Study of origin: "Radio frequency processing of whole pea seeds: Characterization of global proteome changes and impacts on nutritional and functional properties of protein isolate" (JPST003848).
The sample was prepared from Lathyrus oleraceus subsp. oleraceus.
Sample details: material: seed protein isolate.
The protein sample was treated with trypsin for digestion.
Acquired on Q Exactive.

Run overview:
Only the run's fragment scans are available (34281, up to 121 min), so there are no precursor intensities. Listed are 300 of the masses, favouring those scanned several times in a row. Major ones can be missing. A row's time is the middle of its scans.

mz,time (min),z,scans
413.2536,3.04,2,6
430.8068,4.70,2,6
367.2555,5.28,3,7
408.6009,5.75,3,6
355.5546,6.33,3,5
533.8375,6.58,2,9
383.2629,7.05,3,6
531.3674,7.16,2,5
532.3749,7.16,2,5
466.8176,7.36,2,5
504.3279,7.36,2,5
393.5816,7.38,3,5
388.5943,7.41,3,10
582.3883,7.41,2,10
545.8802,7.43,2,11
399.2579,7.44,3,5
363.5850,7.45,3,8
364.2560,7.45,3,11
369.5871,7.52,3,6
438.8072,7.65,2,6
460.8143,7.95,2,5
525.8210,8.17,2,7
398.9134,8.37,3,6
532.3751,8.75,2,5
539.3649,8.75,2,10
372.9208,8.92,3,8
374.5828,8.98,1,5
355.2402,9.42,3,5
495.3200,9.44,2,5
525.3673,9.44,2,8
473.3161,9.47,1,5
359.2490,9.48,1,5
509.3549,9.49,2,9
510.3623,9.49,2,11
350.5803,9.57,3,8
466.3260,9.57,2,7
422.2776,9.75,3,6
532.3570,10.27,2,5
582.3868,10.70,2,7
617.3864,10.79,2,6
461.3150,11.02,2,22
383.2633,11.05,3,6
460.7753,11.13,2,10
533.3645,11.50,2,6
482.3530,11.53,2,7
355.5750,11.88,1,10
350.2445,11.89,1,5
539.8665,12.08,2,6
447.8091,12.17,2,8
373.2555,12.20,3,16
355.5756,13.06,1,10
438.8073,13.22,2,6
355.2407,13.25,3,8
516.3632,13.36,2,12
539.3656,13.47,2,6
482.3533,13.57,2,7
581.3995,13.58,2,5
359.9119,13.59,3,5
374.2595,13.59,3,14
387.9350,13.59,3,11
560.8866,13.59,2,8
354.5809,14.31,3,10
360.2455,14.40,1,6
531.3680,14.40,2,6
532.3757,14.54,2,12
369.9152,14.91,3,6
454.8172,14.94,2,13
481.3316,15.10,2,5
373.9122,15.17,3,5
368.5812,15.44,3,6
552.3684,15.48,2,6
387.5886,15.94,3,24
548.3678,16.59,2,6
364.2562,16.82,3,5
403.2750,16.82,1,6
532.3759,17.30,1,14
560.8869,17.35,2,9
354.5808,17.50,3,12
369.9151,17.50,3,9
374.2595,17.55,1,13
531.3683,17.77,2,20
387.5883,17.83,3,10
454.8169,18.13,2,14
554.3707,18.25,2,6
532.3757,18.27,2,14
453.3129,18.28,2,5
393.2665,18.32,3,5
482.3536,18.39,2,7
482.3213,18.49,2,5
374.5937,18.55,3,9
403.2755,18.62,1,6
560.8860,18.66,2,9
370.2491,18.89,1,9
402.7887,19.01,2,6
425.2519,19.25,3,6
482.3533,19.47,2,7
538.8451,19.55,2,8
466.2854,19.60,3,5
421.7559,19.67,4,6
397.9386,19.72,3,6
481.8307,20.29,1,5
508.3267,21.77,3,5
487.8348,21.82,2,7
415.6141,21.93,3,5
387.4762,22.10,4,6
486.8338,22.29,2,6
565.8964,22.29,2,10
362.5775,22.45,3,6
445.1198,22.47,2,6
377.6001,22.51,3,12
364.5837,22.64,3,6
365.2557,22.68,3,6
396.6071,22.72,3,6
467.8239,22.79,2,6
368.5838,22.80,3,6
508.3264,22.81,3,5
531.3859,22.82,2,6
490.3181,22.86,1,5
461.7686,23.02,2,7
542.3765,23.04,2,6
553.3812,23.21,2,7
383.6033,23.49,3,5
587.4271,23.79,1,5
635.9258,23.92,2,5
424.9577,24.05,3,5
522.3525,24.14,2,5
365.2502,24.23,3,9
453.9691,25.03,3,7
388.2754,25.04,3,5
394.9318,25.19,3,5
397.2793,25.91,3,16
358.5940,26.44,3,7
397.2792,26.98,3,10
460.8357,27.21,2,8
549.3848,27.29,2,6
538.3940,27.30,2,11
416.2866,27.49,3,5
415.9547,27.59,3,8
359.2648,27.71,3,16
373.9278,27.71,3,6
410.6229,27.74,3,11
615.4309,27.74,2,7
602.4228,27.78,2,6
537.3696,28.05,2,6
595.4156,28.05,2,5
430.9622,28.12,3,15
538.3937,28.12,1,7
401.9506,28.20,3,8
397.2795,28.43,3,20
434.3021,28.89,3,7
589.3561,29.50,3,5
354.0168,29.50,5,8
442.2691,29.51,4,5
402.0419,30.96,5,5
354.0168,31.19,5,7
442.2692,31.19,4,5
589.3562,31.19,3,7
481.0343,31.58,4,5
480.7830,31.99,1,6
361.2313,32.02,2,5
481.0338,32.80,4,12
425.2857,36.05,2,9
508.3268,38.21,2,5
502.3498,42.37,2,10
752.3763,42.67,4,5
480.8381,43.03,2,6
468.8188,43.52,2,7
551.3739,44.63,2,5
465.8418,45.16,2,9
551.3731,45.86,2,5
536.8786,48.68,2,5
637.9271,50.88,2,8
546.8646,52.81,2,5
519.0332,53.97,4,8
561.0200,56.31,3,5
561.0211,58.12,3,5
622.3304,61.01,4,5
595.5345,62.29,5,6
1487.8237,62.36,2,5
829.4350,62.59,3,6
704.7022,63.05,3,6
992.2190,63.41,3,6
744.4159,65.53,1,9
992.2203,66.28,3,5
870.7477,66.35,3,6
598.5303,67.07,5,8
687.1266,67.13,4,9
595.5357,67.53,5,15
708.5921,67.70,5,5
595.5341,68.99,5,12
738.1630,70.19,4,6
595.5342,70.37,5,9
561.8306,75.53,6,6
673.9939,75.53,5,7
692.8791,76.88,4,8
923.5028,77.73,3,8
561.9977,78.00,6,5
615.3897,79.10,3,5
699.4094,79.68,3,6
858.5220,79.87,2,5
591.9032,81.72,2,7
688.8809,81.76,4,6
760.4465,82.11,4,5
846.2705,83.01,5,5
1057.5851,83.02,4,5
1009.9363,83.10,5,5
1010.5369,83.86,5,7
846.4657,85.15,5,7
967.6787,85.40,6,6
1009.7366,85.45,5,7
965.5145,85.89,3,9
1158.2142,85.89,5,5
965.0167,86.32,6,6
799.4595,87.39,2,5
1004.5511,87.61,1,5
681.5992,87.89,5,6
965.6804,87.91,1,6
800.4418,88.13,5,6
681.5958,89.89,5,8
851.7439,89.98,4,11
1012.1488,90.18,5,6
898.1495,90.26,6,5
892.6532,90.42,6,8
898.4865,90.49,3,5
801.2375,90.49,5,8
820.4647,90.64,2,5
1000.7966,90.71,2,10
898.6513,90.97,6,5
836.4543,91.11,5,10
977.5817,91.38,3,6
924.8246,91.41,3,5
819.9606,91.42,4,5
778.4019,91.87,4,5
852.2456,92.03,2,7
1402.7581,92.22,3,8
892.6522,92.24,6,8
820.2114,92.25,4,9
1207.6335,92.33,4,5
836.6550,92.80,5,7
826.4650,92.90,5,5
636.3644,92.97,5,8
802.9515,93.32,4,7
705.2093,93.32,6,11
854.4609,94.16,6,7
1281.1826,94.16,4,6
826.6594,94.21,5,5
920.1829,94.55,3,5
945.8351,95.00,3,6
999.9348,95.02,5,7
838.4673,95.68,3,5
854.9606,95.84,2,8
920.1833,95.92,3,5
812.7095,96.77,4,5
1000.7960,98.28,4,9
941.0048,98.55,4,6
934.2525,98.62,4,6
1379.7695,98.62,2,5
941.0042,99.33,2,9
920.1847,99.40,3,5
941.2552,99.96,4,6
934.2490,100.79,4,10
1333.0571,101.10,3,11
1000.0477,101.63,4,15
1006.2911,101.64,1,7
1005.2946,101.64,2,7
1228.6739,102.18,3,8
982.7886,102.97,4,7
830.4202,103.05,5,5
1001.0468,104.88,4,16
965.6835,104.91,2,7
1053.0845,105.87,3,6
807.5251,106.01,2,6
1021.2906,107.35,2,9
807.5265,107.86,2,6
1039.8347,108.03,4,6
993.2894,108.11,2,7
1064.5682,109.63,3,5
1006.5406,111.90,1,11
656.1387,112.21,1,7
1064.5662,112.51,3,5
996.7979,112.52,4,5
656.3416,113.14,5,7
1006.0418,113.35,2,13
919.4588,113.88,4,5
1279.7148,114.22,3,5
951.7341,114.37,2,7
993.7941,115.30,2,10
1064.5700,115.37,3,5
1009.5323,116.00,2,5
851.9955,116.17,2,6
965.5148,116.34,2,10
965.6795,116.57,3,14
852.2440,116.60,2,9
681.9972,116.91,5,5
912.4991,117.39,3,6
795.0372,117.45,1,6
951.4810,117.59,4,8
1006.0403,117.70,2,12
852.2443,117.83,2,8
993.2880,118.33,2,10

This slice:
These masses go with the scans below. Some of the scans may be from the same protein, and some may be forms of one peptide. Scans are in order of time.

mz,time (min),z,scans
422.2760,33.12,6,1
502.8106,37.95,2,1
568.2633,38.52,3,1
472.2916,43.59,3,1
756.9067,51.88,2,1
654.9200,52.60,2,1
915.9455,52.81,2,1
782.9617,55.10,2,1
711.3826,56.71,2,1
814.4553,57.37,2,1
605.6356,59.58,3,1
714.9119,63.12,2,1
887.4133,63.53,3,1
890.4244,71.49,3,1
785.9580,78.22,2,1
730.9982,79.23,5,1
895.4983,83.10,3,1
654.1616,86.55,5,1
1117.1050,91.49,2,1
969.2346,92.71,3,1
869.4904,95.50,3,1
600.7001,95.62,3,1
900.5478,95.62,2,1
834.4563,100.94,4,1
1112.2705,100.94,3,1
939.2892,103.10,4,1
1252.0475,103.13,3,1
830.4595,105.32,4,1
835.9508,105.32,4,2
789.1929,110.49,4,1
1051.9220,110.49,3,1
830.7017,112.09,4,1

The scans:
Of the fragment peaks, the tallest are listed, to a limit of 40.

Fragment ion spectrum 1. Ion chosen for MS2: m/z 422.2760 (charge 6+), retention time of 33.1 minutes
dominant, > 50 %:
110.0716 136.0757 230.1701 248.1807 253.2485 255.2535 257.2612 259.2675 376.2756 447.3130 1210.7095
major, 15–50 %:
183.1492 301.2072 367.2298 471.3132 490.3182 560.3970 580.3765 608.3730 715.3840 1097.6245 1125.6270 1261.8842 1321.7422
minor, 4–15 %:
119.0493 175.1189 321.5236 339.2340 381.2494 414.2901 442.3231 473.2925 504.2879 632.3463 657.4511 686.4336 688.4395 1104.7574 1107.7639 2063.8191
Peak annotations: nothing assigned
Potential peptides: no reliable match

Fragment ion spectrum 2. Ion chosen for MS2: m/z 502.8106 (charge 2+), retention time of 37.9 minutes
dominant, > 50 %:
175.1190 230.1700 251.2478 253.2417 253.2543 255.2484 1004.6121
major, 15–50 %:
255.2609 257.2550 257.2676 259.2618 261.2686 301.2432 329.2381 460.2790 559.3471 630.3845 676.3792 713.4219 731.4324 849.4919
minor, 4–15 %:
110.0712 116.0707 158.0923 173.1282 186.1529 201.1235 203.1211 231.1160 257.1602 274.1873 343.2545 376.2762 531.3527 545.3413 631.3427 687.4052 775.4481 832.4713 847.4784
Peak annotations:
175.12,y1 +R
274.19,y2 +V
545.34,y5 +VAT
676.38,y6 +M
329.24,b1 +[TMT6plex]-V
460.28,b2 +M
559.35,b3 +V
630.38,b4 +A
731.43,b5 +T
158.09,y1-NH3
257.16,y2-NH3
713.42,b5-H2O
301.24,a1
531.35,a3
1004.61,prec
230.17,whole tag
Potential peptides:
1. [TMT6plex]-VMVATVR: 99%
Protein: Protein ROOT HAIR DEFECTIVE 3 homolog (KIW84_014648, A0A9D5GZD3)

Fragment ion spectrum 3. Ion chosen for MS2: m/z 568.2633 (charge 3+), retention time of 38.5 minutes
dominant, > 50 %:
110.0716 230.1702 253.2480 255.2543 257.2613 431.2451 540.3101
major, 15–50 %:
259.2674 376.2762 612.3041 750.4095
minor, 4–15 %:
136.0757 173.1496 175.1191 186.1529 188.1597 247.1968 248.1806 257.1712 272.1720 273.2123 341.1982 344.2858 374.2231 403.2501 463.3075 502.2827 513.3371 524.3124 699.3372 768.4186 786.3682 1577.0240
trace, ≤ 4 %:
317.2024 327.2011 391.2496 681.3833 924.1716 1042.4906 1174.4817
Peak annotations:
376.28,y1 +K[+229.1629]
463.31,y2 +S
612.30,y3 +C[+45.9877]
699.34,y4 +S
786.37,y5 +S
317.20,b1 +[+229.1629]-S
374.22,b2 +G
431.25,b3 +G
681.38,b5 +HL
341.20,b5^2+
768.42,b6 +S
750.41,b6-H2O
403.25,a3
110.07,immonium H
230.17,whole tag
Potential peptides:
1. [+229.1629]-SGGHLSC[+45.9877]SSC[+45.9877]SK[+229.1629]: 90%
Protein: C2H2-type domain-containing protein (KIW84_057156, A0A9D4X544)

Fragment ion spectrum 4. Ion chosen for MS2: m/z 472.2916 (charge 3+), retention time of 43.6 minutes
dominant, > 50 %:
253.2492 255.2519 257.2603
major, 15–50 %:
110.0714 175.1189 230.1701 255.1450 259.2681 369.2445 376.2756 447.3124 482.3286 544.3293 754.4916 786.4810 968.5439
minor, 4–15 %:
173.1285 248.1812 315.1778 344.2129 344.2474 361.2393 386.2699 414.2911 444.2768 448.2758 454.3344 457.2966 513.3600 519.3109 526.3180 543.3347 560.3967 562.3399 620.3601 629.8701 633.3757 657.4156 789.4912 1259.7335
Peak annotations:
376.28,y1 +K[TMT6plex]
447.31,y2 +A
562.34,y3 +D
633.38,y4 +A
386.27,b1 +[TMT6plex]-R
968.54,b6
544.33,y3-H2O
482.33,b2-NH3
230.17,whole tag
Potential peptides:
1. [TMT6plex]-RLPWADAK[TMT6plex]: 99%
Protein: glutamine--tRNA ligase (KIW84_066056, A0A9D4WII4)

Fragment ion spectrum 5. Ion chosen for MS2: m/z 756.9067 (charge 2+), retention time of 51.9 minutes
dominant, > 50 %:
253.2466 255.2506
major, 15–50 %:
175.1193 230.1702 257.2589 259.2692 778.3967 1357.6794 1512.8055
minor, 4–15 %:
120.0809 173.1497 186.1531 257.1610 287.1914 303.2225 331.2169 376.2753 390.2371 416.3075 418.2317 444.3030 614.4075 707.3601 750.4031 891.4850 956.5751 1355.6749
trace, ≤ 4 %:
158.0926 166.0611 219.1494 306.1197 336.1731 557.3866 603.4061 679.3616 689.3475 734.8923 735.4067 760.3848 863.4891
Peak annotations:
175.12,y1 +R
287.19,b1 +[TMT6plex]-G
418.23,b2 +M
707.36,b5 +TST
778.40,b6 +A
891.49,b7 +I
158.09,y1-NH3
257.16,y2-NH3
689.35,b5-H2O
760.38,b6-H2O
390.24,a2
679.36,a5
750.40,a6
863.49,a7
1512.81,prec
120.08,immonium F
230.17,whole tag
Potential peptides:
1. [TMT6plex]-GMTSTAINSFVR: 99%
Protein: glutamine--tRNA ligase (KIW84_066056, A0A9D4WII4)

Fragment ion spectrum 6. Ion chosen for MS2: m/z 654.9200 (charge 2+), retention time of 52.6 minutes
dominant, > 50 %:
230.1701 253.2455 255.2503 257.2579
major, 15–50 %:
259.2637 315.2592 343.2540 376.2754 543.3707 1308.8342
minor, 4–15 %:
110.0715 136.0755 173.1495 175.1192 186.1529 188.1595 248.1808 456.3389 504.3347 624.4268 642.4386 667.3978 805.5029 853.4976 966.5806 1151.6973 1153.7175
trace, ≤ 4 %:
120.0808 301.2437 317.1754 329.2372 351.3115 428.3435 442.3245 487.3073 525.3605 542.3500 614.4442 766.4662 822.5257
Peak annotations:
376.28,y1 +K[TMT6plex]
504.33,y2 +Q
667.40,y3 +Y
766.47,y4 +V
853.50,y5 +S
966.58,y6 +I
343.25,b1 +[TMT6plex]-L
456.34,b2 +I
543.37,b3 +S
642.44,b4 +V
805.50,b5 +Y
487.31,y2-NH3
525.36,b3-H2O
624.43,b4-H2O
315.26,a1
428.34,a2
614.44,a4
1308.83,prec
136.08,immonium Y
230.17,whole tag
Potential peptides:
1. [TMT6plex]-LISVYQK[TMT6plex]: 99%
Protein: protein-disulfide reductase (KIW84_050393, A0A9D5AEJ1)

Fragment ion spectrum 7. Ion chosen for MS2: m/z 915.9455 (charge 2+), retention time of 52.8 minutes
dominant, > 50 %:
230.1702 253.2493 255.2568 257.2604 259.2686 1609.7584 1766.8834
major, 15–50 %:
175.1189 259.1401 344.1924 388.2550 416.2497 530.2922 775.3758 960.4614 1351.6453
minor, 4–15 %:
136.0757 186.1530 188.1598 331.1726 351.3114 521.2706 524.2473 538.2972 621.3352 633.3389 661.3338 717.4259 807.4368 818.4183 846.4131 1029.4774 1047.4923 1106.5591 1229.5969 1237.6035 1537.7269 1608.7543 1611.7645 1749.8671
Peak annotations:
175.12,y1 +R
538.30,y4 +YVT
416.25,b1 +[TMT6plex]-W
530.29,b2 +N
661.33,b3 +M
775.38,b4 +N
846.41,b5 +A
960.46,b6 +N
1047.49,b7 +S
259.14,y2-NH3
521.27,y4-NH3
621.34,y5-CH4SO
807.44,y7-CH4SO
1106.56,y10-CH4SO
1237.60,y11-CH4SO
1351.65,y12-CH4SO
1029.48,b7-H2O
1229.60,b9-CH4SO
1537.73,b11-H2O
388.26,a1
633.34,a3
818.42,a5
136.08,immonium Y
230.17,whole tag
Potential peptides:
1. [TMT6plex]-WNMNANSVM[Oxidation]YVTR: 99%
Protein: Cupin type-1 domain-containing protein (KIW84_032049, A0A9D4XTC5)

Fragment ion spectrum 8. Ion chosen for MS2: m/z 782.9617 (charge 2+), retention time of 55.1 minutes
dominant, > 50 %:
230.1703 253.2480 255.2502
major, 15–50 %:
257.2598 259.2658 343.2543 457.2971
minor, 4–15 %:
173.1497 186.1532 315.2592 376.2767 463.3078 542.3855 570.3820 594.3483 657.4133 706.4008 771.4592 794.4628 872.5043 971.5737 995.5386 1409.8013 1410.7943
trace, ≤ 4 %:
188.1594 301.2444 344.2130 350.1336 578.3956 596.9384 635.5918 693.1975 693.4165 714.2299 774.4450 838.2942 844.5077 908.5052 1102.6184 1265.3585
Peak annotations:
376.28,y1 +K[TMT6plex]
463.31,y2 +S
594.35,y3 +M
693.42,y4 +V
794.46,y5 +T
908.51,y6 +N
995.54,y7 +S
343.25,b1 +[TMT6plex]-L
457.30,b2 +N
570.38,b3 +I
657.41,b4 +S
771.46,b5 +N
872.50,b6 +T
971.57,b7 +V
1102.62,b8 +M
315.26,a1
542.39,a3
844.51,a6
774.45,prec-NH3^2+
230.17,whole tag
Potential peptides:
1. [TMT6plex]-LNISNTVMSK[TMT6plex]: 99%
Protein: glutamine--tRNA ligase (KIW84_066056, A0A9D4WII4)

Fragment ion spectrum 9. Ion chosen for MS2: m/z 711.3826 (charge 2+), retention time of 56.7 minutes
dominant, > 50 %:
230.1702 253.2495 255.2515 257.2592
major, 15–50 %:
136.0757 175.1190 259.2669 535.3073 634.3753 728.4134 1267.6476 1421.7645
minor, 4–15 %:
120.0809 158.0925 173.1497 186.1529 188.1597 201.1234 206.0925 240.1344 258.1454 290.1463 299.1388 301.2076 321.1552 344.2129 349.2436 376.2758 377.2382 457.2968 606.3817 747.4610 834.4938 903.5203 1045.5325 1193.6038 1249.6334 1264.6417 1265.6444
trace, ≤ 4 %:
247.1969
Peak annotations:
175.12,y1 +R
1045.53,y9
377.24,b1 +[TMT6plex]-F
535.31,b3 +GT
634.38,b4 +V
747.46,b5 +I
834.49,b6 +S
158.09,y1-NH3
321.16,y2-NH3
903.52,b7-H2O
349.24,a1
606.38,a4
1421.76,prec
240.13,int. GTV-H2O
258.15,int. GTV
120.08,immonium F
136.08,immonium Y
230.17,whole tag
Potential peptides:
1. [TMT6plex]-FGTVISSYYR: 99%
Protein: Ras- protein RABC2a, variant 2 (KIW84_064690, A0A9D4WCY3)

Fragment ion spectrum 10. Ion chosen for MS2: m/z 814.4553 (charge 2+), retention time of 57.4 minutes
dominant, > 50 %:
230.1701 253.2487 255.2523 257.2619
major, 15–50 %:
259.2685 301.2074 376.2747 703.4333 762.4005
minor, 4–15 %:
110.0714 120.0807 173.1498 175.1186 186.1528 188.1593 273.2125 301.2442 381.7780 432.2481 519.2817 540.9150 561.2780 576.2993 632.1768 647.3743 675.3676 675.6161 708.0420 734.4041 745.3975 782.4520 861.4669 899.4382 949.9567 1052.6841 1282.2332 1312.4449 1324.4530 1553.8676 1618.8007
Peak annotations:
376.27,y1 +K[TMT6plex]
301.21,b1 +[TMT6plex]-A
432.25,b2 +M
519.28,b3 +S
576.30,b4 +G
675.37,b5 +V
762.40,b6 +S
861.47,b7 +V
703.43,y4-CH4SO
273.21,a1
647.37,a5
734.40,a6
782.45,prec-CH4SO^2+
120.08,immonium F
230.17,whole tag
Potential peptides:
1. [TMT6plex]-AMSGVSVPFM[Oxidation]K[TMT6plex]: 99%
Protein: Caffeic acid 3-O-methyltransferase (KIW84_010055, A0A9D4YJV1)

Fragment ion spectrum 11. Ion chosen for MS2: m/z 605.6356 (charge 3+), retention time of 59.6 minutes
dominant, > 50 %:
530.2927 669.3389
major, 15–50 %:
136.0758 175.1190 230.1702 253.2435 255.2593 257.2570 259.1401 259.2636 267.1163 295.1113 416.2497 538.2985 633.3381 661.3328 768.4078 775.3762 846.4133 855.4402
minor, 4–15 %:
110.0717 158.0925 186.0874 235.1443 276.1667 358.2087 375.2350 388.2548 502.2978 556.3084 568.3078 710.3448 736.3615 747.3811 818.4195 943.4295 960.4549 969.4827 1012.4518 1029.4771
Compared with scan 7, this peptide measures about 15.99 Da lighter. Shared peaks include scan 7's b1, b2, b3, b4, b5, b6, y1 and y4.
Peak annotations:
175.12,y1 +R
276.17,y2 +T
375.24,y3 +V
538.30,y4 +Y
669.34,y5 +M
768.41,y6 +V
855.44,y7 +S
969.48,y8 +N
416.25,b1 +[TMT6plex]-W
530.29,b2 +N
661.33,b3 +M
775.38,b4 +N
846.41,b5 +A
960.45,b6 +N
158.09,y1-NH3
259.14,y2-NH3
358.21,y3-NH3
943.43,b6-NH3
1029.48,b7-H2O
388.25,a1
502.30,a2
633.34,a3
747.38,a4
818.42,a5
186.09,int. NA
267.12,int. MY-CO
295.11,int. MY
136.08,immonium Y
230.17,whole tag
Potential peptides:
1. [TMT6plex]-WNMNANSVMYVTR: 99%
Protein: Cupin type-1 domain-containing protein (KIW84_032049, A0A9D4XTC5)

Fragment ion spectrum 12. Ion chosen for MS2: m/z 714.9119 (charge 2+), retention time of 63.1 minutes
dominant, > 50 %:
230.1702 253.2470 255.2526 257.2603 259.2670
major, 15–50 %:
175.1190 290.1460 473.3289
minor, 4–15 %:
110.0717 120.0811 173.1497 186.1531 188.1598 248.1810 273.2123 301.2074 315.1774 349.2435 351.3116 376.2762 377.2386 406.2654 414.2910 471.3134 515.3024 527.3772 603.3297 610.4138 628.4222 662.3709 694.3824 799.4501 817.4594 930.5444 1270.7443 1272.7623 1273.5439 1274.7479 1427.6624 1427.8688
Peak annotations:
175.12,y1 +R
301.21,b1 +[TMT6plex]-A
414.29,b2 +I
527.38,b3 +L
273.21,a1
230.17,whole tag
Potential peptides:
1. [TMT6plex]-AILDQDAAARR: 35%
2. other: 65%
Protein: Transposase (putative) gypsy type domain-containing protein (KIW84_022766, A0A9D4YF53), if the peptide is right

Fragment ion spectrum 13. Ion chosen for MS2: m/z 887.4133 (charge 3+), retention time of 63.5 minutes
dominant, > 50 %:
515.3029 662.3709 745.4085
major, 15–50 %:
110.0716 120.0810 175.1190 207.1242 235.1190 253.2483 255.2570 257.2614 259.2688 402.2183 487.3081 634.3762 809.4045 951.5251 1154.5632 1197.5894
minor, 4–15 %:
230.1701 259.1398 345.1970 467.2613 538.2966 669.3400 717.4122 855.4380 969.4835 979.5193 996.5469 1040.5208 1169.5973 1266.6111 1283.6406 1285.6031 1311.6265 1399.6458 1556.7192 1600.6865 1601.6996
Relative to scan 11, the neutral mass is about 845.33 Da heavier. Shared peaks include that scan's y1, y4, y5, y7 and y8.
Peak annotations:
175.12,y1 +R
538.30,y4 +YVT
669.34,y5 +M
855.44,y7 +SV
969.48,y8 +N
1040.52,y9 +A
1154.56,y10 +N
1285.60,y11 +M
1399.65,y12 +N
345.20,b1 +[TMT6plex]-D
402.22,b2 +G
515.30,b3 +I
662.37,b4 +F
809.40,b5 +M[Oxidation]
259.14,y2-NH3
1600.69,y13-NH3
745.41,b5-CH4SO
979.52,b7-CH4SO
1197.59,b8-CH4SO
1311.63,b9-CH4SO
1556.72,b11-CH4SO
487.31,a3
634.38,a4
207.12,int. PH-CO
235.12,int. PH
110.07,immonium H
120.08,immonium F
230.17,whole tag
1601.70,y13-NH3 isotope
Potential peptides:
1. [TMT6plex]-DGIFM[Oxidation]PHW[Dioxidation]NMNANSVMYVTR: 90%
Protein: Cupin type-1 domain-containing protein (KIW84_032049, A0A9D4XTC5)

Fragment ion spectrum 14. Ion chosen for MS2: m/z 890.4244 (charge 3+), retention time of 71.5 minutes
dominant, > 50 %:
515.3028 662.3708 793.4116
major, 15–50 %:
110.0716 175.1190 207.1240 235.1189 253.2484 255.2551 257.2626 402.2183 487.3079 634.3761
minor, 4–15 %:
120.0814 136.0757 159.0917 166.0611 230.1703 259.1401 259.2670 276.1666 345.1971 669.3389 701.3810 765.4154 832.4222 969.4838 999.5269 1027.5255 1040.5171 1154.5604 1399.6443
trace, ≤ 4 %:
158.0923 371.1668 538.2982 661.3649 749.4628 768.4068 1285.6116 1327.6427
Against scan 13, the neutral mass is about 9.03 Da heavier. Shared peaks include that scan's b1, b2, b3 and b4.
Peak annotations:
345.20,b1 +[TMT6plex]-D
402.22,b2 +G
515.30,b3 +I
662.37,b4 +F
793.41,b5 +M
1027.53,b7 +PH
1327.64,b9 +WN
158.09,y3-H2O^2+
487.31,a3
634.38,a4
765.42,a5
999.53,a7
207.12,int. PH-CO
235.12,int. PH
110.07,immonium H
120.08,immonium F
136.08,immonium Y
159.09,immonium W
230.17,whole tag
Potential peptides:
1. [TMT6plex]-DGIFMPHWNMNANSVMYVTRG: 90%
Protein: Cupin type-1 domain-containing protein (KIW84_032049, A0A9D4XTC5)

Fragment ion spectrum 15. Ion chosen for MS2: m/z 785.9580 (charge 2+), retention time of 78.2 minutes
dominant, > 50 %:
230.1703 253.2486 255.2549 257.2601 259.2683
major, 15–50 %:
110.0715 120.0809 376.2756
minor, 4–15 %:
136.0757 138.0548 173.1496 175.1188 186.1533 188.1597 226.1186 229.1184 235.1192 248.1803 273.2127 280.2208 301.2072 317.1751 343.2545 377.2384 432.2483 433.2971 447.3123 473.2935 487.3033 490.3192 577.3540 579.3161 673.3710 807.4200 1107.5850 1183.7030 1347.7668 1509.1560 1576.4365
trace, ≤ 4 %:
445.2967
Peak annotations:
376.28,y1 +K[TMT6plex]
447.31,y2 +A
301.21,b1 +[TMT6plex]-A
432.25,b2 +M
579.32,b3 +F
807.42,b5 +ID
273.21,a1
120.08,immonium F
230.17,whole tag
Potential peptides:
1. [TMT6plex]-AMFIDFGLAK[TMT6plex]: 90%
Protein: glutamine--tRNA ligase (KIW84_066056, A0A9D4WII4)

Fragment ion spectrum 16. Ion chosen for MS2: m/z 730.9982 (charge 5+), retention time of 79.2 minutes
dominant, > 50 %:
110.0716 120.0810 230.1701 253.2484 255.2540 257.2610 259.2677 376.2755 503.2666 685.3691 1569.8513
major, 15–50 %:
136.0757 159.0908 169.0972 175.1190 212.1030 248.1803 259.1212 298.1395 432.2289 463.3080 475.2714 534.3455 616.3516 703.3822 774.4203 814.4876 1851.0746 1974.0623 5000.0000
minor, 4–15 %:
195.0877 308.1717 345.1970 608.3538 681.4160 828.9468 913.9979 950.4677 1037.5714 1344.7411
Peak annotations:
175.12,y1 +R
608.35,y8^2+
1344.74,y9 +E
1569.85,y11 +PQ
828.95,y12^2+ +S
914.00,y14^2+ +GL
1974.06,y15 +F
345.20,b1 +[TMT6plex]-D
432.23,b2 +S
503.27,b3 +A
616.35,b4 +I
703.38,b5 +S
774.42,b6 +A
685.37,b5-H2O
475.27,a3
169.10,int. PA
195.09,int. GH
298.14,int. PAE
308.17,int. LGH
110.07,immonium H
120.08,immonium F
230.17,whole tag
Potential peptides:
1. [TMT6plex]-DSAISATPAEVLGHVFGLSPQEVNELK[TMT6plex]NNR: 90%
Protein: Cupin type-1 domain-containing protein (KIW84_032049, A0A9D4XTC5)

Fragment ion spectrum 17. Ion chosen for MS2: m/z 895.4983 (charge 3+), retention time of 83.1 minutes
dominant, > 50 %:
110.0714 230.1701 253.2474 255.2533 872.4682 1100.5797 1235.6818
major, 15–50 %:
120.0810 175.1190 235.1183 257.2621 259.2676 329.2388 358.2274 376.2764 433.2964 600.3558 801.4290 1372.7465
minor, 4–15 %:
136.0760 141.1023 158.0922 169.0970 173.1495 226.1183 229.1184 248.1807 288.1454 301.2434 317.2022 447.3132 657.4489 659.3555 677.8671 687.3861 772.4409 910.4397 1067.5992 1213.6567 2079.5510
Peak annotations:
175.12,y1 +R
1067.60,y9
1235.68,y11 +PA
1372.75,y12 +H
358.23,b1 +[TMT6plex]-Q
600.36,b3 +LE
687.39,b4 +S
801.43,b5 +N
872.47,b6 +A
1100.58,b8 +LD
1213.66,b9 +I
158.09,y1-NH3
677.87,y12-H2O^2+
141.10,int. PA-CO
169.10,int. PA
229.12,int. LD
235.12,int. HP
110.07,immonium H
136.08,immonium Y
230.17,whole tag
Potential peptides:
1. [TMT6plex]-QLESNALDIVHPAYTTMIGLLR: 99%
Protein: Protein ROOT HAIR DEFECTIVE 3 homolog (KIW84_014648, A0A9D5GZD3)

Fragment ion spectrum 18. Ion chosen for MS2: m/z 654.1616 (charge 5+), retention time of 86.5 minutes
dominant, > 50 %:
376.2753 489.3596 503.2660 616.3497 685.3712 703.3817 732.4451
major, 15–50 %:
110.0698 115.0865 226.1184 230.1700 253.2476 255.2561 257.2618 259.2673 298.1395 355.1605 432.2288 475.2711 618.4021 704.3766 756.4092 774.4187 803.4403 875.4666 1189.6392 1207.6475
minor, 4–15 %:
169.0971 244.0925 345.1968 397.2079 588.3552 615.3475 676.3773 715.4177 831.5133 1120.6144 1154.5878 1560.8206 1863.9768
Against scan 16, the neutral mass is about 384.18 Da lighter. Recurring here: that scan's b1, b2, b3, b4, b5 and b6.
Peak annotations:
376.28,y1 +K[TMT6plex]
489.36,y2 +L
618.40,y3 +E
732.45,y4 +N
831.51,y5 +V
345.20,b1 +[TMT6plex]-D
432.23,b2 +S
503.27,b3 +A
616.35,b4 +I
703.38,b5 +S
774.42,b6 +A
875.47,b7 +T
715.42,y4-NH3
685.37,b5-H2O
756.41,b6-H2O
1154.59,b10-H2O
1560.82,b14-H2O
1863.98,b17-H2O
475.27,a3
588.36,a4
169.10,int. PA
226.12,int. PQ
244.09,int. NE
298.14,int. PAE
355.16,int. PQE
397.21,int. PAEV
110.07,immonium H
230.17,whole tag
Potential peptides:
1. [TMT6plex]-DSAISATPAEVLGHVFGLSPQEVNELK[TMT6plex]: 90%
Protein: Cupin type-1 domain-containing protein (KIW84_032049, A0A9D4XTC5)

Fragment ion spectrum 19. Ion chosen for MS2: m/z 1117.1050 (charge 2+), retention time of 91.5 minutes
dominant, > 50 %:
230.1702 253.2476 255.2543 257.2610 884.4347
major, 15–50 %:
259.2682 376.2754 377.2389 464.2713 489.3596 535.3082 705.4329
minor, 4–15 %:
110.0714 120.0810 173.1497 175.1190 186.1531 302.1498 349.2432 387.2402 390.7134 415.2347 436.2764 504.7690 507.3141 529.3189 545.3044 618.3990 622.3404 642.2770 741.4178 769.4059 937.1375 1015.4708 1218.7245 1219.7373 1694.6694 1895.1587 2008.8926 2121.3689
Peak annotations:
376.28,y1 +K[TMT6plex]
489.36,y2 +L
618.40,y3 +E
705.43,y4 +S
1218.72,y9
377.24,b1 +[TMT6plex]-F
464.27,b2 +S
535.31,b3 +A
622.34,b4 +S
769.41,b5 +F
884.43,b6 +D
1015.47,b7 +M
349.24,a1
436.28,a2
507.31,a3
741.42,a5
302.15,int. PGF
415.23,int. PGFL
120.08,immonium F
230.17,whole tag
1219.74,y9 isotope
Potential peptides:
1. [TMT6plex]-FSASFDMPGFLVSELK[TMT6plex]: 99%
Protein: Serine hydroxymethyltransferase (KIW84_052968, A0A9D4WP21)

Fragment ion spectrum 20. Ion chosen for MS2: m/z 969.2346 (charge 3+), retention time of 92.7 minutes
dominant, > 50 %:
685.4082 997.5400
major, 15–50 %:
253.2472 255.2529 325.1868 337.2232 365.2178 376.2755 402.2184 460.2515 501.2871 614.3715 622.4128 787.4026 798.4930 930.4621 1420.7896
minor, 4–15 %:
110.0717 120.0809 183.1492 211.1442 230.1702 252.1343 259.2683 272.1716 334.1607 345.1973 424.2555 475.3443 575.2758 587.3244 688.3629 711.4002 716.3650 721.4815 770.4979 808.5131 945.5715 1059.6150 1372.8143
Peak annotations:
376.28,y1 +K[TMT6plex]
475.34,y2 +V
622.41,y3 +F
721.48,y4 +V
808.51,y5 +S
945.57,y6 +H
1059.62,y7 +N
1372.81,y10 +LSI
345.20,b1 +[TMT6plex]-D
587.32,b3 +IE
716.37,b4 +E
787.40,b5 +A
997.54,b7 +PL
1420.79,b11
325.19,int. PIN
424.26,int. PINV
110.07,immonium H
120.08,immonium F
230.17,whole tag
Potential peptides:
1. [TMT6plex]-DIEEAPLPINVILSINHSVFVK[TMT6plex]: 99%
Protein: Variant 3, Phenylcoumaran benzylic ether reductase Betv6 (KIW84_050533, A0A9D5A9G6)

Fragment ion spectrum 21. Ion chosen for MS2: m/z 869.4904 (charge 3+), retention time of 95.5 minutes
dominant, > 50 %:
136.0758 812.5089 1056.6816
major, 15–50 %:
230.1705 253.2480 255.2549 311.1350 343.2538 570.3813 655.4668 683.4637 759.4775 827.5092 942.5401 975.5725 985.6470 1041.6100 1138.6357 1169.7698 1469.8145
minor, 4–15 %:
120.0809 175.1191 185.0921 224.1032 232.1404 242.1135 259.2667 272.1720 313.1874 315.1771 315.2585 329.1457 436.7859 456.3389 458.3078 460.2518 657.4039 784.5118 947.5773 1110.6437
Peak annotations:
175.12,y1 +R
232.14,y2 +G
458.31,y4 +IL
657.40,y7 +GAA
827.51,y9 +GL
942.54,y10 +D
1041.61,y11 +V
343.25,b1 +[TMT6plex]-L
456.34,b2 +L
570.38,b4 +GG
683.46,b5 +L
812.51,b6 +E
975.57,b7 +Y
1138.64,b8 +Y
315.26,a1
655.47,a5
784.51,a6
947.58,a7
1110.64,a8
185.09,int. PS
224.10,int. PSG-H2O
242.11,int. PSG
313.19,int. LGAA
329.15,int. PSGS
136.08,immonium Y
230.17,whole tag
Potential peptides:
1. [TMT6plex]-LLGGLEYYPSGSVVDGLGAAILGR: 99%
Protein: Proteasome assembly chaperone 1 (KIW84_013590, A0A9D5BKU9)

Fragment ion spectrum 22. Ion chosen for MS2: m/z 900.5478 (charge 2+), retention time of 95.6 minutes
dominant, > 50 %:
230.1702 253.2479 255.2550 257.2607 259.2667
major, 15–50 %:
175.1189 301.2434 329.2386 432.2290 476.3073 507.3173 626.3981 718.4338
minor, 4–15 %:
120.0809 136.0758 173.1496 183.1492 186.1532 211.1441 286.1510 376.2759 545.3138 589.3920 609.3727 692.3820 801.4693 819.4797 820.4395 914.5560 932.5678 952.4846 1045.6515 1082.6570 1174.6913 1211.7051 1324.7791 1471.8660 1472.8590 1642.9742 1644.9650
Peak annotations:
175.12,y1 +R
626.40,y5
1082.66,y9
1211.71,y10 +E
1324.78,y11 +I
329.24,b1 +[TMT6plex]-V
476.31,b2 +F
589.39,b3 +I
718.43,b4 +E
819.48,b5 +T
932.57,b6 +I
1045.65,b7 +L
1174.69,b8 +E
286.15,y2-NH3
609.37,y5-NH3
801.47,b5-H2O
914.56,b6-H2O
301.24,a1
120.08,immonium F
230.17,whole tag
Potential peptides:
1. [TMT6plex]-VFIETILEPLIQR: 99%
Protein: Dihydroorotase, mitochondrial (KIW84_073797, A0A9D4VPV0)

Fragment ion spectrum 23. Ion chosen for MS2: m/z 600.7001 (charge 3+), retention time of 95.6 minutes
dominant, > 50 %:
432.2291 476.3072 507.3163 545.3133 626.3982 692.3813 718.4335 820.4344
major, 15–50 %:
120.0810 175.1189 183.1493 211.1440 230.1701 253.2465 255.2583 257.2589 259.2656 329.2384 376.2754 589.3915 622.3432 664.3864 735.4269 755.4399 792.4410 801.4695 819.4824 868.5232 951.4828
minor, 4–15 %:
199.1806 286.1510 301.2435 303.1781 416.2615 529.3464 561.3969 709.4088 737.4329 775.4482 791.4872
The same neutral mass as scan 22, in a different charge state and at about the same time. The peaks in common include that scan's b1, b2, b3, b4, b5, y1 and y5.
Peak annotations:
175.12,y1 +R
303.18,y2 +Q
416.26,y3 +I
529.35,y4 +L
626.40,y5 +P
755.44,y6 +E
868.52,y7 +L
329.24,b1 +[TMT6plex]-V
476.31,b2 +F
589.39,b3 +I
718.43,b4 +E
819.48,b5 +T
286.15,y2-NH3
737.43,y6-H2O
801.47,b5-H2O
301.24,a1
561.40,a3
791.49,a5
183.15,int. PL-CO
211.14,int. PL
120.08,immonium F
230.17,whole tag
Potential peptides:
1. [TMT6plex]-VFIETILEPLIQR: 99%
Protein: Dihydroorotase, mitochondrial (KIW84_073797, A0A9D4VPV0)

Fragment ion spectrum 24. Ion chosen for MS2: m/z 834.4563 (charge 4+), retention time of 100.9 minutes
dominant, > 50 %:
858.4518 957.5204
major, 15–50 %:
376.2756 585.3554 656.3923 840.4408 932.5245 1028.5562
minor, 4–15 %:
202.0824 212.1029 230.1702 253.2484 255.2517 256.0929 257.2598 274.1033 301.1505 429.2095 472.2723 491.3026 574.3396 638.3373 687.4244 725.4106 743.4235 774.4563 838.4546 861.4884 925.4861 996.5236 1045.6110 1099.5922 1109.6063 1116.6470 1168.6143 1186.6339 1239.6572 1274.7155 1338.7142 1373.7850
Peak annotations:
376.28,y1 +K[TMT6plex]
491.30,y2 +D
638.34,y3 +M[Oxidation]
838.45,y5 +SL
925.49,y6 +S
996.52,y7 +A
1109.61,y8 +I
1338.71,y11 +GTA
472.27,b3 +[TMT6plex]-NAG
585.36,b4 +I
656.39,b5 +A
743.42,b6 +S
858.45,b7 +D
957.52,b8 +V
1028.56,b9 +A
1099.59,b10 +A
1186.63,b11 +S
574.34,y3-CH4SO
687.42,y4-CH4SO
774.46,y5-CH4SO
861.49,y6-CH4SO
932.52,y7-CH4SO
1045.61,y8-CH4SO
1116.65,y9-CH4SO
1274.72,y11-CH4SO
1373.79,y12-CH4SO
725.41,b6-H2O
840.44,b7-H2O
1168.61,b11-H2O
1239.66,b12-H2O
202.08,int. SN
256.09,int. ASD-H2O
274.10,int. ASD
301.15,int. SNV
230.17,whole tag
Potential peptides:
1. [TMT6plex]-NAGIASDVAASALVGASNVVGTAIASSLM[Oxidation]DK[TMT6plex]: 99%
Protein: Major facilitator superfamily (MFS) profile domain-containing protein (KIW84_012097, A0A9D5BGL9)

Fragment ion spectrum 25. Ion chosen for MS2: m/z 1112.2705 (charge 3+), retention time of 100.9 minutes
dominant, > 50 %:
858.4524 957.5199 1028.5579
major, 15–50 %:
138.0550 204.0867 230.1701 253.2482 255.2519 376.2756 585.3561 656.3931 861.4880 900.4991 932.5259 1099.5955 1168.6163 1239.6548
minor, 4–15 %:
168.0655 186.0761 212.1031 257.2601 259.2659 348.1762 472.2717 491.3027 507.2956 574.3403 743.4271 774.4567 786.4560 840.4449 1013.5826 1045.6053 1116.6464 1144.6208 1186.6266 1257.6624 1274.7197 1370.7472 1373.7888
The same neutral mass as scan 24, at another charge and at about the same time. The peaks in common include scan 24's b6, b7, b8, b9, b10, b11, y1 and y2.
Peak annotations:
376.28,y1 +K[TMT6plex]
491.30,y2 +D
472.27,b3 +[TMT6plex]-NAG
585.36,b4 +I
656.39,b5 +A
743.43,b6 +S
858.45,b7 +D
957.52,b8 +V
1028.56,b9 +A
1099.60,b10 +A
1186.63,b11 +S
1257.66,b12 +A
1370.75,b13 +L
574.34,y3-CH4SO
774.46,y5-CH4SO
861.49,y6-CH4SO
932.53,y7-CH4SO
1045.61,y8-CH4SO
1116.65,y9-CH4SO
1274.72,y11-CH4SO
1373.79,y12-CH4SO
840.44,b7-H2O
1168.62,b11-H2O
1239.65,b12-H2O
230.17,whole tag
Potential peptides:
1. [TMT6plex]-NAGIASDVAASALVGASNVVGTAIASSLM[Oxidation]DK[TMT6plex]: 90%
Protein: Major facilitator superfamily (MFS) profile domain-containing protein (KIW84_012097, A0A9D5BGL9)

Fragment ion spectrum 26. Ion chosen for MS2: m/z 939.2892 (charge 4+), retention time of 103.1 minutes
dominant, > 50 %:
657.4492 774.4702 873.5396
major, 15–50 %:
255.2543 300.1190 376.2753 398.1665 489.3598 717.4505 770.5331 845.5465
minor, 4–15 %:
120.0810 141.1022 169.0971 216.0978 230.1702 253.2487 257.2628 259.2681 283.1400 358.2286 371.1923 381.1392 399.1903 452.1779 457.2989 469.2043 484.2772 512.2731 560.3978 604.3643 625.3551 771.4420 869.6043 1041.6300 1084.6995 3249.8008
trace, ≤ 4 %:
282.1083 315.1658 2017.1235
Peak annotations:
376.28,y1 +K[TMT6plex]
489.36,y2 +I
560.40,y3 +A
657.45,y4 +P
770.53,y5 +L
869.60,y6 +V
1084.70,y8 +SQ
358.23,b1 +[TMT6plex]-Q
457.30,b2 +V
604.36,b3 +F
717.45,b4 +L
774.47,b5 +G
873.54,b6 +V
1041.63,b8 +PA
845.55,a6
141.10,int. PA-CO
169.10,int. PA
216.10,int. SQ
282.11,int. PSD-H2O
283.14,int. PAN
300.12,int. PSD
315.17,int. SQV
398.17,int. PAND
399.19,int. PSDV
469.20,int. PANDA
512.27,int. PSDVL
625.36,int. PSDVLI
120.08,immonium F
230.17,whole tag
Potential peptides:
1. [TMT6plex]-QVFLGVPANDAAATSGGFIPSDVLISQVLPAIK[TMT6plex]: 90%
Protein: Acidic endochitinase (KIW84_065250, A0A9D4WDT6)

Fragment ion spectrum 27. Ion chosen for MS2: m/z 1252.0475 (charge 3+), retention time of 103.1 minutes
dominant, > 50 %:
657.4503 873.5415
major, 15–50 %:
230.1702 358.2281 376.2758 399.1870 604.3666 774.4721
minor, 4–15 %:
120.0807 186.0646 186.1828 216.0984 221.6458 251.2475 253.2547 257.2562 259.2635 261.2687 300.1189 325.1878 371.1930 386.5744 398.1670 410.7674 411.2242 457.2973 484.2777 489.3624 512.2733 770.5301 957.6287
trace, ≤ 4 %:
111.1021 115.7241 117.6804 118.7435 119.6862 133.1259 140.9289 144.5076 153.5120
Same neutral mass as scan 26, at another charge and at about the same time. Recurring here: that scan's b2, b3, b5, b6, y1, y2, y4 and y5.
Peak annotations:
376.28,y1 +K[TMT6plex]
489.36,y2 +I
657.45,y4 +PA
770.53,y5 +L
358.23,b1 +[TMT6plex]-Q
457.30,b2 +V
604.37,b3 +F
774.47,b5 +LG
873.54,b6 +V
216.10,int. SQ
300.12,int. PSD
325.19,int. GVPA
398.17,int. PAND
399.19,int. PSDV
512.27,int. PSDVL
120.08,immonium F
230.17,whole tag
Potential peptides:
1. [TMT6plex]-QVFLGVPANDAAATSGGFIPSDVLISQVLPAIK[TMT6plex]: 90%
Protein: Acidic endochitinase (KIW84_065250, A0A9D4WDT6)

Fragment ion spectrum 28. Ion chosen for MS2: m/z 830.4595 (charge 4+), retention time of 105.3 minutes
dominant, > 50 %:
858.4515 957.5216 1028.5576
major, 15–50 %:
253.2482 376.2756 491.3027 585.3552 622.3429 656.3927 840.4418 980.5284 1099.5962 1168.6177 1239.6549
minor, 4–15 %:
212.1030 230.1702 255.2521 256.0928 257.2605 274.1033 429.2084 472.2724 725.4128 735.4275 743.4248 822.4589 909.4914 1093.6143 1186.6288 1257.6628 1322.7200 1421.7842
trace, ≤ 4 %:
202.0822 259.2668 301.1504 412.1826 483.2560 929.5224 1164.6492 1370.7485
Against scan 25, this peptide measures about 15.98 Da lighter. Recurring here: that scan's b8, b9, b10, b11, b12, b13, y1 and y2.
Peak annotations:
376.28,y1 +K[TMT6plex]
491.30,y2 +D
622.34,y3 +M
735.43,y4 +L
822.46,y5 +S
909.49,y6 +S
980.53,y7 +A
1093.61,y8 +I
1164.65,y9 +A
1322.72,y11 +GT
1421.78,y12 +V
472.27,b3 +[TMT6plex]-NAG
585.36,b4 +I
656.39,b5 +A
743.42,b6 +S
858.45,b7 +D
957.52,b8 +V
1028.56,b9 +A
1099.60,b10 +A
1186.63,b11 +S
1257.66,b12 +A
1370.75,b13 +L
725.41,b6-H2O
840.44,b7-H2O
1168.62,b11-H2O
1239.65,b12-H2O
929.52,a8
202.08,int. SN
256.09,int. ASD-H2O
274.10,int. ASD
301.15,int. SNV
230.17,whole tag
Potential peptides:
1. [TMT6plex]-NAGIASDVAASALVGASNVVGTAIASSLMDK[TMT6plex]: 99%
Protein: Major facilitator superfamily (MFS) profile domain-containing protein (KIW84_012097, A0A9D5BGL9)

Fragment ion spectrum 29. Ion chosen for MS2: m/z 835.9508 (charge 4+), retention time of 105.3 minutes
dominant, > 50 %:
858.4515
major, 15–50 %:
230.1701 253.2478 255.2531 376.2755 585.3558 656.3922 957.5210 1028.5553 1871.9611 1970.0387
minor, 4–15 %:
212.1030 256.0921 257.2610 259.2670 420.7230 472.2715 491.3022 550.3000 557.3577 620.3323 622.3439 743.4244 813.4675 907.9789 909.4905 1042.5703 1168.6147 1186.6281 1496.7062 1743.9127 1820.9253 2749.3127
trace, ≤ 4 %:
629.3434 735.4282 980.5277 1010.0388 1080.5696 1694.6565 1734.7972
Peak annotations: nothing assigned
Potential peptides: no peptide assigned

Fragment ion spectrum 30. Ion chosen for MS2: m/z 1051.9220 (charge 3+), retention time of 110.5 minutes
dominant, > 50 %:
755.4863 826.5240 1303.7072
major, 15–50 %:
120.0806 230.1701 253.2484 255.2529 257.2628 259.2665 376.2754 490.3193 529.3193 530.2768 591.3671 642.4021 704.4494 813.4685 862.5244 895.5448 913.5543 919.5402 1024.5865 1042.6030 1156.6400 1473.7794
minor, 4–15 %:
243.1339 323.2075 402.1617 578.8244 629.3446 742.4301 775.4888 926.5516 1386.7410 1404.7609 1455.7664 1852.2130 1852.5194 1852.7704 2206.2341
Peak annotations:
376.28,y1 +K[TMT6plex]
490.32,y2 +N
591.37,y3 +T
704.45,y4 +L
775.49,y5 +A
862.52,y6 +S
919.54,y7 +G
529.32,b3 +[TMT6plex]-GIE
642.40,b4 +L
755.49,b5 +I
826.52,b6 +A
913.55,b7 +S
1042.60,b8 +E
1156.64,b9 +N
1303.71,b10 +F
1404.76,b11 +T
895.54,b7-H2O
1024.59,b8-H2O
1386.74,b11-H2O
1473.78,b12-H2O
243.13,int. IE
402.16,int. ASEN
120.08,immonium F
230.17,whole tag
Potential peptides:
1. [TMT6plex]-GIELIASENFTSFAVIEALGSALTNK[TMT6plex]: 99%
Protein: Serine hydroxymethyltransferase (KIW84_052968, A0A9D4WP21)

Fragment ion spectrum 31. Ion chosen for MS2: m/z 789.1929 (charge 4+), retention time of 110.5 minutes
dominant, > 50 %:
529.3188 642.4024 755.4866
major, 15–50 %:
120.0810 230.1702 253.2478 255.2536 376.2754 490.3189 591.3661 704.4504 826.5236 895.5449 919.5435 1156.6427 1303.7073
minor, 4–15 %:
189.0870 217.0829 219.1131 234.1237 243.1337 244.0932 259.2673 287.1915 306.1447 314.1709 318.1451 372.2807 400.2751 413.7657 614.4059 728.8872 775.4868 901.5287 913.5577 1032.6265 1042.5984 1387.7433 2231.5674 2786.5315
Same neutral mass as scan 30, in a different charge state and at about the same time. The peaks in common include scan 30's b9, b10, y1, y2, y3, y4, y5 and y7.
Peak annotations:
376.28,y1 +K[TMT6plex]
490.32,y2 +N
591.37,y3 +T
704.45,y4 +L
775.49,y5 +A
919.54,y7 +GS
1032.63,y8 +L
287.19,b1 +[TMT6plex]-G
400.28,b2 +I
529.32,b3 +E
642.40,b4 +L
755.49,b5 +I
826.52,b6 +A
913.56,b7 +S
1042.60,b8 +E
1156.64,b9 +N
1303.71,b10 +F
901.53,y7-H2O
895.54,b7-H2O
1387.74,b11-NH3
372.28,a2
614.41,a4
189.09,int. TS
217.08,int. SE
219.11,int. FA
243.13,int. IE
244.09,int. EN
306.14,int. SFA
314.17,int. IEA
120.08,immonium F
230.17,whole tag
Potential peptides:
1. [TMT6plex]-GIELIASENFTSFAVIEALGSALTNK[TMT6plex]: 99%
Protein: Serine hydroxymethyltransferase (KIW84_052968, A0A9D4WP21)

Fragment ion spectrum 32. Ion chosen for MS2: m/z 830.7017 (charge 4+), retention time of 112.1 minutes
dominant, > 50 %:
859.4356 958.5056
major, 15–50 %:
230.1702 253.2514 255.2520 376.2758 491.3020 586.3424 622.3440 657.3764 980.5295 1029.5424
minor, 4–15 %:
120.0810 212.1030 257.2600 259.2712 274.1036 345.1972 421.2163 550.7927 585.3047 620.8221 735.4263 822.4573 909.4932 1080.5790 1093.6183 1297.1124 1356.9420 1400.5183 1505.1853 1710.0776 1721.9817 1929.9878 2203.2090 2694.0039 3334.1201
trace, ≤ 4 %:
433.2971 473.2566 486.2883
Against scan 28, this peptide measures about 0.97 Da heavier. The peaks in common include scan 28's y1, y2, y3, y4, y5, y6, y7 and y8. Moved by the same mass: that scan's b5 to 657.38, b7 to 859.44, b8 to 958.51, b9 to 1029.54.
Peak annotations:
376.28,y1 +K[TMT6plex]
491.30,y2 +D
622.34,y3 +M
735.43,y4 +L
822.46,y5 +S
909.49,y6 +S
980.53,y7 +A
1093.62,y8 +I
345.20,b1 +[TMT6plex]-N[Deamidated]
473.26,b3 +AG
586.34,b4 +I
657.38,b5 +A
859.44,b7 +SD
958.51,b8 +V
1029.54,b9 +A
274.10,int. ASD
230.17,whole tag
Potential peptides:
1. [TMT6plex]-N[Deamidated]AGIASDVAASALVGASNVVGTAIASSLMDK[TMT6plex]: 98%
Protein: Major facilitator superfamily (MFS) profile domain-containing protein (KIW84_012097, A0A9D5BGL9)

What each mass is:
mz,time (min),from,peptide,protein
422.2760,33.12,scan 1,unassigned,-
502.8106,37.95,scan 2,[TMT6plex]-VMVATVR,Protein ROOT HAIR DEFECTIVE 3 homolog (A0A9D5GZD3)
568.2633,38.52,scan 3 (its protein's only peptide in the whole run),[+229.1629]-SGGHLSC[+45.9877]SSC[+45.9877]SK[+229.1629],C2H2-type domain-containing protein (A0A9D4X544) (rests on one peptide)
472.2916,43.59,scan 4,[TMT6plex]-RLPWADAK[TMT6plex],glutamine--tRNA ligase (A0A9D4WII4)
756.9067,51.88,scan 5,[TMT6plex]-GMTSTAINSFVR,glutamine--tRNA ligase (A0A9D4WII4)
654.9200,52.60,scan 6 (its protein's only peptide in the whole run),[TMT6plex]-LISVYQK[TMT6plex],protein-disulfide reductase (A0A9D5AEJ1) (rests on one peptide)
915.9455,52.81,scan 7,[TMT6plex]-WNMNANSVM[Oxidation]YVTR,Cupin type-1 domain-containing protein (A0A9D4XTC5)
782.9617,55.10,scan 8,[TMT6plex]-LNISNTVMSK[TMT6plex],glutamine--tRNA ligase (A0A9D4WII4)
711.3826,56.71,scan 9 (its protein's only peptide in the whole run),[TMT6plex]-FGTVISSYYR,"Ras- protein RABC2a, variant 2 (A0A9D4WCY3) (rests on one peptide)"
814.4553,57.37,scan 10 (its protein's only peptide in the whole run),[TMT6plex]-AMSGVSVPFM[Oxidation]K[TMT6plex],Caffeic acid 3-O-methyltransferase (A0A9D4YJV1) (rests on one peptide)
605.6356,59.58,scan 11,[TMT6plex]-WNMNANSVMYVTR,Cupin type-1 domain-containing protein (A0A9D4XTC5)
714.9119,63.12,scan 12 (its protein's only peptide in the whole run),[TMT6plex]-AILDQDAAARR (only a guess),"Transposase (putative) gypsy type domain-containing protein (A0A9D4YF53), if the peptide is right (rests on one peptide)"
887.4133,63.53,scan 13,[TMT6plex]-DGIFM[Oxidation]PHW[Dioxidation]NMNANSVMYVTR,Cupin type-1 domain-containing protein (A0A9D4XTC5)
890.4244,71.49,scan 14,[TMT6plex]-DGIFMPHWNMNANSVMYVTRG,Cupin type-1 domain-containing protein (A0A9D4XTC5)
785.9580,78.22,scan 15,[TMT6plex]-AMFIDFGLAK[TMT6plex],glutamine--tRNA ligase (A0A9D4WII4)
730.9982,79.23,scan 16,[TMT6plex]-DSAISATPAEVLGHVFGLSPQEVNELK[TMT6plex]NNR,Cupin type-1 domain-containing protein (A0A9D4XTC5)
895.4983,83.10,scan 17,[TMT6plex]-QLESNALDIVHPAYTTMIGLLR,Protein ROOT HAIR DEFECTIVE 3 homolog (A0A9D5GZD3)
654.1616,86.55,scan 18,[TMT6plex]-DSAISATPAEVLGHVFGLSPQEVNELK[TMT6plex],Cupin type-1 domain-containing protein (A0A9D4XTC5)
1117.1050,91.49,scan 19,[TMT6plex]-FSASFDMPGFLVSELK[TMT6plex],Serine hydroxymethyltransferase (A0A9D4WP21)
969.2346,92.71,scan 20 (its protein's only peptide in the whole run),[TMT6plex]-DIEEAPLPINVILSINHSVFVK[TMT6plex],"Variant 3, Phenylcoumaran benzylic ether reductase Betv6 (A0A9D5A9G6) (rests on one peptide)"
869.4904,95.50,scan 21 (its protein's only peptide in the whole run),[TMT6plex]-LLGGLEYYPSGSVVDGLGAAILGR,Proteasome assembly chaperone 1 (A0A9D5BKU9) (rests on one peptide)
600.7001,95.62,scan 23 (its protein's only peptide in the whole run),[TMT6plex]-VFIETILEPLIQR,"Dihydroorotase, mitochondrial (A0A9D4VPV0) (rests on one peptide)"
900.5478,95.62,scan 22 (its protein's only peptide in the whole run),[TMT6plex]-VFIETILEPLIQR,"Dihydroorotase, mitochondrial (A0A9D4VPV0) (rests on one peptide)"
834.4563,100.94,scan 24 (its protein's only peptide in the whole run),[TMT6plex]-NAGIASDVAASALVGASNVVGTAIASSLM[Oxidation]DK[TMT6plex],Major facilitator superfamily (MFS) profile domain-containing protein (A0A9D5BGL9) (rests on one peptide)
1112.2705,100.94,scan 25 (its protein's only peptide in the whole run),[TMT6plex]-NAGIASDVAASALVGASNVVGTAIASSLM[Oxidation]DK[TMT6plex],Major facilitator superfamily (MFS) profile domain-containing protein (A0A9D5BGL9) (rests on one peptide)
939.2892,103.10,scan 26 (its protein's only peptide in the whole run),[TMT6plex]-QVFLGVPANDAAATSGGFIPSDVLISQVLPAIK[TMT6plex],Acidic endochitinase (A0A9D4WDT6) (rests on one peptide)
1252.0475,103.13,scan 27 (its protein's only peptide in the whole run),[TMT6plex]-QVFLGVPANDAAATSGGFIPSDVLISQVLPAIK[TMT6plex],Acidic endochitinase (A0A9D4WDT6) (rests on one peptide)
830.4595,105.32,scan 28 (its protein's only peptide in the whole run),[TMT6plex]-NAGIASDVAASALVGASNVVGTAIASSLMDK[TMT6plex],Major facilitator superfamily (MFS) profile domain-containing protein (A0A9D5BGL9) (rests on one peptide)
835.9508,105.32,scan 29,unassigned,-
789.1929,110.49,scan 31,[TMT6plex]-GIELIASENFTSFAVIEALGSALTNK[TMT6plex],Serine hydroxymethyltransferase (A0A9D4WP21)
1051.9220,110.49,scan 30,[TMT6plex]-GIELIASENFTSFAVIEALGSALTNK[TMT6plex],Serine hydroxymethyltransferase (A0A9D4WP21)
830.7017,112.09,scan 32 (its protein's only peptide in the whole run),[TMT6plex]-N[Deamidated]AGIASDVAASALVGASNVVGTAIASSLMDK[TMT6plex],Major facilitator superfamily (MFS) profile domain-containing protein (A0A9D5BGL9) (rests on one peptide)

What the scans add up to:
- Scans 2 and 17: 2 peptides of Protein ROOT HAIR DEFECTIVE 3 homolog (KIW84_014648, A0A9D5GZD3). These scans cover residues 286-292 and 358-379 of its 832 residues.
- Scans 4, 5, 8 and 15: 4 peptides of glutamine--tRNA ligase (KIW84_066056, A0A9D4WII4). These scans cover residues 163-170, 290-299, 499-508 and 538-549 of its 794 residues.
- Scans 7, 11, 13, 14, 16 and 18: 5 peptides of Cupin type-1 domain-containing protein (KIW84_032049, A0A9D4XTC5). These scans cover residues 435-455 and 517-546 of its 566 residues.
- Scans 19, 30 and 31: 2 peptides of Serine hydroxymethyltransferase (KIW84_052968, A0A9D4WP21). These scans cover residues 33-58 and 453-468 of its 471 residues.